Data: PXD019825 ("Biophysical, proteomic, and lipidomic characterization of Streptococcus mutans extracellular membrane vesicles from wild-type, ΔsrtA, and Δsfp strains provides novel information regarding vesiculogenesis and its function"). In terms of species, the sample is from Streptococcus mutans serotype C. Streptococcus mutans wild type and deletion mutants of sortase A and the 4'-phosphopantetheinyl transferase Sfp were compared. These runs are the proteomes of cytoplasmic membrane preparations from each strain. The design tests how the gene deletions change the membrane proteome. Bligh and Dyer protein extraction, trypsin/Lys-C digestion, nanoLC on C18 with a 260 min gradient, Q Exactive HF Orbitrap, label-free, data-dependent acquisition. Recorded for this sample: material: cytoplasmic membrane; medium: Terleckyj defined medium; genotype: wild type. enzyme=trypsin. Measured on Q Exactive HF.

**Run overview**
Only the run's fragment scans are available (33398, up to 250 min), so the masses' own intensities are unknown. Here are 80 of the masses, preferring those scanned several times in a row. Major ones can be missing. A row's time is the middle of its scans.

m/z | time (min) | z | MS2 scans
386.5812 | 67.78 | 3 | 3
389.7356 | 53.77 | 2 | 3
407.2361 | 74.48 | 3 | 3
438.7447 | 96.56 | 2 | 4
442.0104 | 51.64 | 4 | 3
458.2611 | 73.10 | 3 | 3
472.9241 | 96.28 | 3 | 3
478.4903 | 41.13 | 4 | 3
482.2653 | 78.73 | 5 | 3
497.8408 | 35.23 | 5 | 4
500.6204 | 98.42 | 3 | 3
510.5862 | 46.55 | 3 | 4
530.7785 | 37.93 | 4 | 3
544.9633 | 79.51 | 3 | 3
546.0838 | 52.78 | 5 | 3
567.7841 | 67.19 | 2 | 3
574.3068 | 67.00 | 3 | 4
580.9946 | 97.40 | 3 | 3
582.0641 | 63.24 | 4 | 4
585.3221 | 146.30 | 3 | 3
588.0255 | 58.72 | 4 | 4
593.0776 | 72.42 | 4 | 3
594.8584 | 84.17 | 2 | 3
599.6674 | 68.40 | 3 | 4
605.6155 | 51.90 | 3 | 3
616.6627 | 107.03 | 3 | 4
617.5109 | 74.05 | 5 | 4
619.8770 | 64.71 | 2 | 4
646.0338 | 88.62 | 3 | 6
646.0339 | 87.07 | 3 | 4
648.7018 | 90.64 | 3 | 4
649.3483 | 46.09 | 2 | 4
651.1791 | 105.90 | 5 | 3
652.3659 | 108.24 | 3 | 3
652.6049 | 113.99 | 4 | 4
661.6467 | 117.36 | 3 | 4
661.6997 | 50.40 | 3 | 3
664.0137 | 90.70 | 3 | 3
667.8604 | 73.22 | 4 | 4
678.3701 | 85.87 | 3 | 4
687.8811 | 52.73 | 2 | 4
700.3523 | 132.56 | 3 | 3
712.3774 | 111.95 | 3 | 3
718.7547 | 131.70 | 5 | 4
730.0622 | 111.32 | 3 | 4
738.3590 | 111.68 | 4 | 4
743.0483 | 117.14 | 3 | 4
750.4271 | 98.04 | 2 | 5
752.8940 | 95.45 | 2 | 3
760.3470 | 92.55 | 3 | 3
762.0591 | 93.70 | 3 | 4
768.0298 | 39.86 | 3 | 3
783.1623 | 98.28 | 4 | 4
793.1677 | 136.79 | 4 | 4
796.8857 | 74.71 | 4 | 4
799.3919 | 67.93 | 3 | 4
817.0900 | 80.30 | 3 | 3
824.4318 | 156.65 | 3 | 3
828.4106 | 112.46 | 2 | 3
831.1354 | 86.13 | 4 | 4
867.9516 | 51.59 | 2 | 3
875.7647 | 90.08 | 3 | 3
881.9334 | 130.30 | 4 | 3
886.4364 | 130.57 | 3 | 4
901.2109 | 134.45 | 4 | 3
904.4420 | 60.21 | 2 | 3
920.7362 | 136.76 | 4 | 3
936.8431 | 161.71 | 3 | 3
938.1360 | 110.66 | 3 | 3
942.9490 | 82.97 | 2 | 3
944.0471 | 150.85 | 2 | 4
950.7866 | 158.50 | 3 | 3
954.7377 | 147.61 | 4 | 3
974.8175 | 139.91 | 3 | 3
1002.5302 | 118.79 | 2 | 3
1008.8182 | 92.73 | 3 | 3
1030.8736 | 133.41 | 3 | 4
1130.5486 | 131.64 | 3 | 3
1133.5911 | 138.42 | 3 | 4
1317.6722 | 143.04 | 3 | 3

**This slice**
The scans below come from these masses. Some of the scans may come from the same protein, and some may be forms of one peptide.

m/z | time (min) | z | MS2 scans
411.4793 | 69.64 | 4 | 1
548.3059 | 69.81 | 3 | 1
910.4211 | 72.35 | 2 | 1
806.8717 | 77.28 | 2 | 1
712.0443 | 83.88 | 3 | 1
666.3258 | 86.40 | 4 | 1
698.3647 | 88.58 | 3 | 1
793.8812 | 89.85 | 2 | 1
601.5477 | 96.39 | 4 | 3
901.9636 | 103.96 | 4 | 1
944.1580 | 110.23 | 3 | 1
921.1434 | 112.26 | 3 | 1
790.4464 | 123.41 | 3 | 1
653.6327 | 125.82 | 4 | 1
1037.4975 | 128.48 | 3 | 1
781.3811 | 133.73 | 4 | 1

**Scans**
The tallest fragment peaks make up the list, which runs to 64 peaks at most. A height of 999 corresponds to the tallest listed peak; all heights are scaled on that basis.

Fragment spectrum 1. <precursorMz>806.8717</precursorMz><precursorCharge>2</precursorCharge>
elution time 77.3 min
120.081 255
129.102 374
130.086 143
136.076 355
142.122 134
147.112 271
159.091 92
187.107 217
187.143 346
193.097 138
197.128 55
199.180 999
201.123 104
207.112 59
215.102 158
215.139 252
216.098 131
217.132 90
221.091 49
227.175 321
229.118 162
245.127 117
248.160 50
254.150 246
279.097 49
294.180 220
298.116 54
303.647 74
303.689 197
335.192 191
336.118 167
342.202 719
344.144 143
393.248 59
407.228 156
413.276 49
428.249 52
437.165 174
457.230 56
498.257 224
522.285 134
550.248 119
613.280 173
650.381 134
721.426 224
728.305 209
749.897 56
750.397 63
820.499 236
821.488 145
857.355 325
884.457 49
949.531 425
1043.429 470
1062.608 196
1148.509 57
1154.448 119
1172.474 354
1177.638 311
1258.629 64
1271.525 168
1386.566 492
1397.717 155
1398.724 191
Peak labels: 147.112 is y1 +K, 248.160 is y2 +T, 335.192 is y3 +S, 498.257 is y4 +Y, 613.280 is y5 +D, 728.305 is y6 +D, 857.355 is y7 +E, 1043.429 is y8 +W, 1172.474 is y9 +E, 1386.566 is y11 +DV, 227.175 is b2 +LI, 342.202 is b3 +D, 129.102 is y1-H2O, 130.086 is y1-NH3, 199.180 is a2, 187.107 is int DV-CO, 201.123 is int ID-CO, 215.102 is int DV, 229.118 is int ID, 279.097 is int DY, 344.144 is int DVE, 457.230 is int IDVE, 136.076 is imm Y, 159.091 is imm W
Ranked matches:
  LIDVEWEDDYSTK: 0.99
Probably co-isolated: LTGYDIEVAKEVFK (2+, m/z 806.44): 215.139 is b2, 294.180 is y2, 393.248 is y3, 550.248 is b5, 721.426 is y6, 949.531 is y8, 1177.638 is y10

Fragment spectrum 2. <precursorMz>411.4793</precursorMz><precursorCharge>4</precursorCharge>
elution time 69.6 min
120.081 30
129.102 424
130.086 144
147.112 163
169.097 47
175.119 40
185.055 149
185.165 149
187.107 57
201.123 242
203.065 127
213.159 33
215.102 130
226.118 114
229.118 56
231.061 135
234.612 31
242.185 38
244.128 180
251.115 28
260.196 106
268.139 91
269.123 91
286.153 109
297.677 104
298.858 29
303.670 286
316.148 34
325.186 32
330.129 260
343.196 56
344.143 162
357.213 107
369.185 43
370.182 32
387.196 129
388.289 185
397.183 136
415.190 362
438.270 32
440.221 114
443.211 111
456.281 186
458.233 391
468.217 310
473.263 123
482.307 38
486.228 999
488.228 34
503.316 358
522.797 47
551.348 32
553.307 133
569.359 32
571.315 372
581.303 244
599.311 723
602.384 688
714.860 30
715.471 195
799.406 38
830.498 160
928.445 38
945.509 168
Peak labels: 147.112 is y1 +K, 260.196 is y2 +I, 388.289 is y3 +K, 503.316 is y4 +D, 602.384 is y5 +V, 715.471 is y6 +I, 830.498 is y7 +D, 945.509 is y8 +D, 473.263 is y8 2+, 522.797 is y9 2+ +V, 286.153 is b2 +ER, 415.190 is b3 +E, 486.228 is b4 +A, 599.311 is b5 +L, 928.445 is b8 +VDD, 129.102 is y1-H2O, 130.086 is y1-NH3, 242.185 is y2-H2O, 268.139 is b2-H2O, 269.123 is b2-NH3, 397.183 is b3-H2O, 468.217 is b4-H2O, 234.612 is b4-H2O 2+, 581.303 is b5-H2O, 387.196 is a3, 458.233 is a4, 571.315 is a5, 185.165 is int LV-CO, 187.107 is int VD-CO, 201.123 is int DI-CO, 203.065 is int DD-CO, 213.159 is int LV, 215.102 is int VD, 229.118 is int DI, 231.061 is int DD, 244.128 is int DK, 330.129 is int VDD, 343.196 is int VDK, 344.143 is int DDI, 357.213 is int DKI, 443.211 is int LVDD, 456.281 is int IVDK
Ranked matches:
  EREALVDDIVDKIK: 0.99

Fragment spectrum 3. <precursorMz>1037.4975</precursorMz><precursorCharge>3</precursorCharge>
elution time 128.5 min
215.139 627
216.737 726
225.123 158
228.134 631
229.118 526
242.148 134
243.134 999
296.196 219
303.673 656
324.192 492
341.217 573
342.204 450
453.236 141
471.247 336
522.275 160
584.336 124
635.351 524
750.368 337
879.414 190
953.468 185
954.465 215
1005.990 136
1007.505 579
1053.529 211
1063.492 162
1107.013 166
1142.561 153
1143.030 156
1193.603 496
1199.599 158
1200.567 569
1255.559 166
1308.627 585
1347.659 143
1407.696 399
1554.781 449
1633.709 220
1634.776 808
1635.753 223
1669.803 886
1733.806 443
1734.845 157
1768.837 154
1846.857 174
Peak labels: 522.275 is y4, 635.351 is y5 +I, 750.368 is y6 +D, 879.414 is y7 +E, 1007.505 is y8 +K, 1193.603 is y10 +SV, 1308.627 is y11 +D, 1407.696 is y12 +V, 1554.781 is y13 +F, 1669.803 is y14 +D, 1005.990 is y18 2+, 1063.492 is y19 2+ +N(+0.98), 1107.013 is y20 2+ +S, 1142.561 is y21 2+ +A, 243.134 is b2 +EL, 342.204 is b3 +V, 471.247 is b4 +E, 584.336 is b5 +L, 1255.559 is y23-NH3 2+, 225.123 is b2-H2O, 324.192 is b3-H2O, 453.236 is b4-H2O, 215.139 is a2, 229.118 is int VE, 242.148 is int LQ
Ranked matches:
  ELVELQDASN(+0.98)GNAVDFVDSVKEDIFAER: 0.98

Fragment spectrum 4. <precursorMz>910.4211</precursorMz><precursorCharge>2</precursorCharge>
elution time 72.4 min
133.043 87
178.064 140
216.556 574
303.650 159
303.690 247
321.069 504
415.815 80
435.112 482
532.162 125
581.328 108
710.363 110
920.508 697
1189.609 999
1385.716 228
Peak labels: 581.328 is y5, 710.363 is y6 +E, 920.508 is y8 +PI, 1189.609 is y11 +PGD, 1385.716 is y13 +PV, 321.069 is b2 +C(+57.02)C(+57.02), 435.112 is b3 +N, 532.162 is b4 +P, 133.043 is a1
Ranked matches:
  C(+57.02)C(+57.02)NPVPGDPIEGYITK: 0.90

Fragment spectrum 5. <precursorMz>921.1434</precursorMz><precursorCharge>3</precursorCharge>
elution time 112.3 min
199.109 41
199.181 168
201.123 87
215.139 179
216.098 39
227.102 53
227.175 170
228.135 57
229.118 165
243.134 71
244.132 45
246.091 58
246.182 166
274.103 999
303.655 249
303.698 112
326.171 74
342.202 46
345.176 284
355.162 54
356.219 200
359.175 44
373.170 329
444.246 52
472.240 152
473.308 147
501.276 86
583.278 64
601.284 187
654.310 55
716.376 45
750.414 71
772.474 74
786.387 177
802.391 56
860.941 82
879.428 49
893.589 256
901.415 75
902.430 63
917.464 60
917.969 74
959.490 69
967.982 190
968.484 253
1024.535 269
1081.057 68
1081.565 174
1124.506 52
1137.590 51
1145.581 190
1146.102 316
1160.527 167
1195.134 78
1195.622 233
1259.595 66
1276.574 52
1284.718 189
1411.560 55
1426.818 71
Peak labels: 246.182 is y2 +VK, 473.308 is y4 +NI, 772.474 is y6 +WI, 444.246 is y7 2+ +D, 1284.718 is y11, 917.464 is y16 2+, 967.982 is y17 2+ +T, 1024.535 is y18 2+ +I, 1081.057 is y19 2+ +I, 1145.581 is y20 2+ +E, 1195.134 is y21 2+ +V, 274.103 is b3 +TGD, 373.170 is b4 +V, 472.240 is b5 +V, 601.284 is b6 +E, 959.490 is y17-NH3 2+, 355.162 is b4-H2O, 583.278 is b6-H2O, 345.176 is a4, 199.181 is int II-CO, 201.123 is int VE-CO, 215.139 is int IT, 216.098 is int TN, 227.175 is int II, 228.135 is int IN, 229.118 is int VE, 243.134 is int EI, 342.202 is int VEI, 356.219 is int EII, 917.969 is y16 2+ 13C, 968.484 is y17 2+ 13C
Ranked matches:
  TGDVVEIITNSNSFGPSRDWINIVK: 0.99

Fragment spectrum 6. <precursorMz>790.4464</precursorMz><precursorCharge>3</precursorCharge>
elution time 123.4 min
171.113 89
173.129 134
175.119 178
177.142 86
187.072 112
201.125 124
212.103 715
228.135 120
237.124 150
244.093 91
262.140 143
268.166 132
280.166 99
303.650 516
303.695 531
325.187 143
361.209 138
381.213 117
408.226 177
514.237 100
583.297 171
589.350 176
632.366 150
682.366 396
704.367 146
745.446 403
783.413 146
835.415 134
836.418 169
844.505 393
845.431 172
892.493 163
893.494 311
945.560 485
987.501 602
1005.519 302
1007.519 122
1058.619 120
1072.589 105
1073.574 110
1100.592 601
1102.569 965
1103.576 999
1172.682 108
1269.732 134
Peak labels: 262.140 is y2 +DK, 361.209 is y3 +V, 632.366 is y6 +TAV, 745.446 is y7 +L, 844.505 is y8 +V, 945.560 is y9 +T, 1172.682 is y11 +NL, 1269.732 is y12 +P, 583.297 is b5, 682.366 is b6 +V, 783.413 is b7 +T, 987.501 is b9 +FG, 1100.592 is b10 +I, 704.367 is b13-NH3 2+, 1072.589 is a10, 268.166 is int GIP, 325.187 is int IPN
Ranked matches:
  FANIHVTFGIPNLTVLTAVVDK: 0.99
Probably co-isolated: TYGEGFIIADQAPGLMDMAVIR (3+, m/z 790.06): 175.119 is y1, 589.350 is y5, 835.415 is y7, 1005.519 is y9, 1102.569 is y10

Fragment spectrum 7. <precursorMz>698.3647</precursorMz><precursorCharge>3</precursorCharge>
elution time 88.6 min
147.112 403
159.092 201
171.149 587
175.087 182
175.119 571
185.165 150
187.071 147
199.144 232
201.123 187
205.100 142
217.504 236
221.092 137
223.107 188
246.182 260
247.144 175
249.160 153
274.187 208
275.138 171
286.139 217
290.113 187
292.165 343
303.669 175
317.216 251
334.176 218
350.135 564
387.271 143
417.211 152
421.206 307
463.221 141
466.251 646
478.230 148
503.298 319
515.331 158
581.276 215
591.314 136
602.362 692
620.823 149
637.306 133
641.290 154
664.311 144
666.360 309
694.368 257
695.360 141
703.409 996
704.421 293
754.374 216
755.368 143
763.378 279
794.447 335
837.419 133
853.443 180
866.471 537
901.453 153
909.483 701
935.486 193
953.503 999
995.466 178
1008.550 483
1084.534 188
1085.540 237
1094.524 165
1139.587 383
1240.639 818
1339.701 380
Peak labels: 147.112 is y1 +K, 246.182 is y2 +V, 317.216 is y3 +A, 503.298 is y4 +W, 666.360 is y5 +Y, 794.447 is y6 +K, 909.483 is y7 +D, 1008.550 is y8 +V, 1139.587 is y9 +M, 1240.639 is y10 +T, 620.823 is y10 2+, 1339.701 is y11 +V, 901.453 is y15 2+, 292.165 is b2 +YK, 421.206 is b3 +E, 478.230 is b4 +G, 641.290 is b5 +Y, 754.374 is b6 +I, 853.443 is b7 +V, 1085.540 is b9 +TM, 275.138 is b2-NH3, 334.176 is int GYI, 350.135 is int EGY, 463.221 is int EGYI, 159.092 is imm W
Ranked matches:
  YKEGYIVTMVDKYWAVK: 0.99

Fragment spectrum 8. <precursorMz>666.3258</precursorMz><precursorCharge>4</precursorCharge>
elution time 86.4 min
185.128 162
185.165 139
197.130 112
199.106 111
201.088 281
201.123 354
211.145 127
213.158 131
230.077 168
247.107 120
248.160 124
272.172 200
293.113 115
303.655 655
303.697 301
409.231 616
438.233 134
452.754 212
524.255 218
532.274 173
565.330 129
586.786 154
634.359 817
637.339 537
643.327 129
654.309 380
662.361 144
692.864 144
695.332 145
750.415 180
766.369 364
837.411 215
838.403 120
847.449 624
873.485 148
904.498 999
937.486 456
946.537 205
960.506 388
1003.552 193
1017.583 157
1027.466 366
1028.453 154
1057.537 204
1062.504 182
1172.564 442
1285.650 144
Peak labels: 272.172 is y2 +PR, 409.231 is y3 +H, 524.255 is y4 +D, 637.339 is y5 +I, 750.415 is y6 +L, 904.498 is y8 +GP, 452.754 is y8 2+, 1003.552 is y9 +V
Ranked matches:
  MKKYEQDEEFMSLVGPLIDHPR: 0.90

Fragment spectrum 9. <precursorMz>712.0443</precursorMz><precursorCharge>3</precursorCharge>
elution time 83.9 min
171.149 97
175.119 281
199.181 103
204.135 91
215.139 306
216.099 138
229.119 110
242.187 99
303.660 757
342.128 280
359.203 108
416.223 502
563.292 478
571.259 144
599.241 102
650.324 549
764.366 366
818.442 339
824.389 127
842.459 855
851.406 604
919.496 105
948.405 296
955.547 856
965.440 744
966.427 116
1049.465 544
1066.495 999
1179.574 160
Peak labels: 175.119 is y1 +R, 359.203 is y3 +PS, 416.223 is y4 +G, 563.292 is y5 +F, 650.324 is y6 +S, 764.366 is y7 +N, 851.406 is y8 +S, 965.440 is y9 +N, 1066.495 is y10 +T, 1179.574 is y11 +I, 242.187 is b2 +LK, 842.459 is b8, 955.547 is b9 +I, 948.405 is y9-NH3, 1049.465 is y10-NH3, 215.139 is int IT, 216.099 is int TN, 229.119 is int VE
Ranked matches:
  LKTGDVVEIITNSNSFGPSR: 0.99

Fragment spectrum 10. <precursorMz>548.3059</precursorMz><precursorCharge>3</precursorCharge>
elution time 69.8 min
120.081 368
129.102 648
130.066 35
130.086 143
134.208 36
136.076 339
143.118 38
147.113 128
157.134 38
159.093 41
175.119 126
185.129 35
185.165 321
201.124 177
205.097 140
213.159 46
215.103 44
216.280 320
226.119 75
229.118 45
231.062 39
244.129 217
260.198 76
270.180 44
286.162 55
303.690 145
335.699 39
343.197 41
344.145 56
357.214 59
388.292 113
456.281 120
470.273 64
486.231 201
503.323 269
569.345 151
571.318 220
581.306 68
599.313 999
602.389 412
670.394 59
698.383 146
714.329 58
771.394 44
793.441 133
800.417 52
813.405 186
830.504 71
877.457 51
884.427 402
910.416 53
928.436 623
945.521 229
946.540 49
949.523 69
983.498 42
Same neutral mass as scan 2, at another charge and at about the same time. Recurring here: scan 2's b8, y1, y2, y3, y4, y5, y7 and y8.
Peak labels: 147.113 is y1 +K, 260.198 is y2 +I, 388.292 is y3 +K, 503.323 is y4 +D, 602.389 is y5 +V, 830.504 is y7 +DI, 945.521 is y8 +D, 486.231 is b4, 599.313 is b5 +L, 698.383 is b6 +V, 813.405 is b7 +D, 928.436 is b8 +D, 129.102 is y1-H2O, 130.086 is y1-NH3, 581.306 is b5-H2O, 910.416 is b8-H2O, 571.318 is a5, 157.134 is int AL-CO, 185.129 is int AL, 185.165 is int LV-CO, 201.124 is int DI-CO, 213.159 is int LV, 215.103 is int VD, 229.118 is int DI, 231.062 is int DD, 244.129 is int DK, 343.197 is int VDK, 344.145 is int DDI, 357.214 is int DKI, 456.281 is int IVDK, 470.273 is int REAL
Ranked matches:
  EREALVDDIVDKIK: 0.99

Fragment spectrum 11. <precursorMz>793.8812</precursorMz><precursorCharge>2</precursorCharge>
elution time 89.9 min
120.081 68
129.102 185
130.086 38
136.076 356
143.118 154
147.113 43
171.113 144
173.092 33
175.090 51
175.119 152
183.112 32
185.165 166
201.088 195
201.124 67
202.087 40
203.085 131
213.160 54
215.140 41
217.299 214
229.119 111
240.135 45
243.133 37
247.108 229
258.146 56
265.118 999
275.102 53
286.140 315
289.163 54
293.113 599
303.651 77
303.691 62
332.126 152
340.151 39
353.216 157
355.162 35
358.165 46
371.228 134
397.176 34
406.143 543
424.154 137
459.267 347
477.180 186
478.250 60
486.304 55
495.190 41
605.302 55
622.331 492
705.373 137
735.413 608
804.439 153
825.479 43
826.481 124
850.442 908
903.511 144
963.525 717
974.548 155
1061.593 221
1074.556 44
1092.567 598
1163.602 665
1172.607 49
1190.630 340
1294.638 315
Peak labels: 175.119 is y1 +R, 289.163 is y2 +N, 459.267 is y4 +GL, 622.331 is y5 +Y, 735.413 is y6 +I, 850.442 is y7 +D, 963.525 is y8 +I, 1092.567 is y9 +E, 1163.602 is y10 +A, 1294.638 is y11 +M, 293.113 is b2 +EY, 424.154 is b3 +M, 495.190 is b4 +A, 605.302 is y5-NH3, 1074.556 is y9-H2O, 275.102 is b2-H2O, 406.143 is b3-H2O, 477.180 is b4-H2O, 265.118 is a2, 143.118 is int GL-CO, 171.113 is int GL, 173.092 is int AE-CO, 175.090 is int MA-CO, 201.088 is int AE, 201.124 is int ID-CO, 203.085 is int MA, 215.140 is int EI-CO, 229.119 is int ID, 243.133 is int EI, 332.126 is int MAE, 136.076 is imm Y
Ranked matches:
  EYMAEIDIYGLNR: 0.99

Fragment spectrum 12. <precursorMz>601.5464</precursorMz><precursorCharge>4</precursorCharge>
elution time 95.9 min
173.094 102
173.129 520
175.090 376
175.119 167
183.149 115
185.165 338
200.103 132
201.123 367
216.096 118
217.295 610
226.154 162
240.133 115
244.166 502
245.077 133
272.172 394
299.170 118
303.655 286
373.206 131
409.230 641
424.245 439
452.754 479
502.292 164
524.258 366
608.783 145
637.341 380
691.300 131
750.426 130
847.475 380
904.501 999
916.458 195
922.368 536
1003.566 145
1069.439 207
Relative to scan 8, this peptide measures about 259.12 Da lighter. Shared peaks include that scan's y2, y3, y4, y5, y6, y8, y8 2+ and y9.
Peak labels: 175.119 is y1 +R, 272.172 is y2 +P, 409.230 is y3 +H, 524.258 is y4 +D, 637.341 is y5 +I, 750.426 is y6 +L, 847.475 is y7 +P, 424.245 is y7 2+, 904.501 is y8 +G, 452.754 is y8 2+, 1003.566 is y9 +V, 502.292 is y9 2+, 922.368 is b7, 1069.439 is b8 +F, 173.129 is int SL-CO, 201.123 is int SL, 245.077 is int DE
Ranked matches:
  KYEQDEEFMSLVGPLIDHPR: 0.99

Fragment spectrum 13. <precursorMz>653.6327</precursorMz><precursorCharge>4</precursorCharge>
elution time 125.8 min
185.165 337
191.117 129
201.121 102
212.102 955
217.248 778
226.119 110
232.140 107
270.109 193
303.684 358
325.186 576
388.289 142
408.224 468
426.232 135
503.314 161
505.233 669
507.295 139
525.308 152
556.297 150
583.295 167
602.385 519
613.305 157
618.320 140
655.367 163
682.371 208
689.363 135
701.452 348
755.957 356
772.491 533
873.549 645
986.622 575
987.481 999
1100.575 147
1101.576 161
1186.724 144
Peak labels: 388.289 is y3 +KIK, 503.314 is y4 +D, 602.385 is y5 +V, 701.452 is y6 +V, 772.491 is y7 +A, 873.549 is y8 +T, 986.622 is y9 +L, 1186.724 is y11 +TV, 755.957 is y14 2+ +PNL, 583.295 is b5, 682.371 is b6 +V, 987.481 is b9 +TFG, 1100.575 is b10 +I, 191.117 is a2, 325.186 is int IPN, 426.232 is int PNLT, 1101.576 is b10 13C
Ranked matches:
  FANIHVTFGIPNLTVLTAVVDKIK via the M+1 peak: 0.90

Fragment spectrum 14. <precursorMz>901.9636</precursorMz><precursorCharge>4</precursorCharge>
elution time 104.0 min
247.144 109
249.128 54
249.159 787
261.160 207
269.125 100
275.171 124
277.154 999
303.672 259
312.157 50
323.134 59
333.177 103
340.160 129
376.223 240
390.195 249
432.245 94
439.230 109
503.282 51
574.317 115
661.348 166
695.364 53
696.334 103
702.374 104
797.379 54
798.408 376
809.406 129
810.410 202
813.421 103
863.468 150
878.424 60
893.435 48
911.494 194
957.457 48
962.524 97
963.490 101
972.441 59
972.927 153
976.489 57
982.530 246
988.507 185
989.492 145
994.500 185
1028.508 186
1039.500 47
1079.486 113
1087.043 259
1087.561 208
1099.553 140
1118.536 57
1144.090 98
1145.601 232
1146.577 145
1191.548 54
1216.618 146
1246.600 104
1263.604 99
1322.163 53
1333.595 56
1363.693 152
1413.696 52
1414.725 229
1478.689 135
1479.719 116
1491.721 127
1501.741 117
Peak labels: 333.177 is y3 +GEK, 432.245 is y4 +V, 661.348 is y6 +TQ, 798.408 is y7 +H, 911.494 is y8 +I, 982.530 is y9 +A, 1145.601 is y10 +Y, 1216.618 is y11 +A, 1363.693 is y12 +F, 1087.043 is y20 2+, 994.500 is y28 3+, 277.154 is b2 +IY, 376.223 is b3 +V, 963.490 is b9, 1414.725 is b13-H2O, 249.159 is a2, 247.144 is int VF, 269.125 is int PNG, 340.160 is int PNGA, 439.230 is int PNGAV
Ranked matches:
  IYVFTPNGAVQELPKDSGPIDFAYAIHTQVGEK: 0.90
Probably co-isolated: HGESEWNKANLFTGWADVDLSEEGTQQAIDAGK (4+, m/z 901.67): 275.171 is y3, 390.195 is y4, 503.282 is y5, 574.317 is y6, 702.374 is y7, 988.507 is y10

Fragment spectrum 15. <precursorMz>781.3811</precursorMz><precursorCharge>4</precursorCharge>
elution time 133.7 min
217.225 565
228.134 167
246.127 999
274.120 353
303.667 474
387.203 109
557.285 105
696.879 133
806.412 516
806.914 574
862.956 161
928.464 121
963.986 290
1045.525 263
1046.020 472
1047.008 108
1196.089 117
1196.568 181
Peak labels: 557.285 is y5, 806.412 is y13 2+, 862.956 is y14 2+ +L, 928.464 is y15 2+ +M, 963.986 is y16 2+ +A, 1045.525 is y17 2+ +Y, 1196.089 is y20 2+ +SDV, 274.120 is b2 +C(+57.02)I, 387.203 is b3 +L, 1196.568 is b20-NH3 2+, 246.127 is a2, 806.914 is y13 2+ 13C, 1046.020 is y17 2+ 13C
Ranked matches:
  C(+57.02)ILDTQSDVYAMLGYIHELWRPMPGR via the M+1 peak: 0.85

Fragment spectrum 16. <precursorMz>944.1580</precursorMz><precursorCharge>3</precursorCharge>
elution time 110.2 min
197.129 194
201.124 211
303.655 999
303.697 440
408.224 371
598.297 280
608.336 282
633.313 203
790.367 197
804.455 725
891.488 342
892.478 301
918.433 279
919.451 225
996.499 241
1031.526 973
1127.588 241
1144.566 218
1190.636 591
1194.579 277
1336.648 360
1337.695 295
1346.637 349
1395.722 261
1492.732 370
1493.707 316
Peak labels: 408.224 is y3 +FNK, 608.336 is y5 +TV, 804.455 is y7 +PV, 891.488 is y8 +S, 1190.636 is y11 +GEL, 1337.695 is y12 +F, 790.367 is b6, 918.433 is b8 +GA, 1031.526 is b9 +L, 1194.579 is b10 +Y, 633.313 is b11 2+ +A, 1336.648 is b12 +A, 1492.732 is b14 +VG, 197.129 is int PV, 201.124 is int LS
Ranked matches:
  LNYRNEGALYAAVGFGELSPVTVFNK via the M+1 peak: 0.90

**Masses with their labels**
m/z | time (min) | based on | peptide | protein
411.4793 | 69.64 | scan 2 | EREALVDDIVDKIK | GTP diphosphokinase (A0AAX1K114)
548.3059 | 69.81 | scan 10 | EREALVDDIVDKIK | GTP diphosphokinase (A0AAX1K114)
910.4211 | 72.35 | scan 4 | C(+57.02)C(+57.02)NPVPGDPIEGYITK | GTP diphosphokinase (A0AAX1K114)
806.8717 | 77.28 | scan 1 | LIDVEWEDDYSTK | GTP diphosphokinase (A0AAX1K114)
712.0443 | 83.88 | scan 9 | LKTGDVVEIITNSNSFGPSR | GTP diphosphokinase (A0AAX1K114)
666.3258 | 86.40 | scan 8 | MKKYEQDEEFMSLVGPLIDHPR | HD domain-containing protein (A0AAX1K2F2)
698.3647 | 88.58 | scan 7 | YKEGYIVTMVDKYWAVK | HD domain-containing protein (A0AAX1K2F2)
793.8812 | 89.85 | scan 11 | EYMAEIDIYGLNR | GTP diphosphokinase (A0AAX1K114)
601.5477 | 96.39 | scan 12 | KYEQDEEFMSLVGPLIDHPR | HD domain-containing protein (A0AAX1K2F2)
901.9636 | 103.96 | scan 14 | IYVFTPNGAVQELPKDSGPIDFAYAIHTQVGEK | GTP diphosphokinase (A0AAX1K114)
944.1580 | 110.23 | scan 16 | LNYRNEGALYAAVGFGELSPVTVFNK via the M+1 peak | GTP diphosphokinase (A0AAX1K114)
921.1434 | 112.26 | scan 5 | TGDVVEIITNSNSFGPSRDWINIVK | GTP diphosphokinase (A0AAX1K114)
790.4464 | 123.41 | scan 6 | FANIHVTFGIPNLTVLTAVVDK | GTP diphosphokinase (A0AAX1K114)
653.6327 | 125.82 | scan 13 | FANIHVTFGIPNLTVLTAVVDKIK via the M+1 peak | GTP diphosphokinase (A0AAX1K114)
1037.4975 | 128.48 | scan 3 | ELVELQDASN(+0.98)GNAVDFVDSVKEDIFAER | GTP diphosphokinase (A0AAX1K114)
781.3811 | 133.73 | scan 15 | C(+57.02)ILDTQSDVYAMLGYIHELWRPMPGR via the M+1 peak | GTP diphosphokinase (A0AAX1K114)

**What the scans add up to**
- Scans 1, 2, 3, 4, 5, 6, 9, 10, 11, 13, 14, 15 and 16: 12 peptides of GTP diphosphokinase (IGS65_007020, A0AAX1K114). These scans cover residues 213-226, 270-295, 367-427, 444-470, 525-550, 609-624, 648-673 and 704-727 of its 740 residues.
- Scans 7, 8 and 12: 3 peptides of HD domain-containing protein (IGS65_000170, A0AAX1K2F2). These scans cover residues 1-22 and 125-141 of its 167 residues.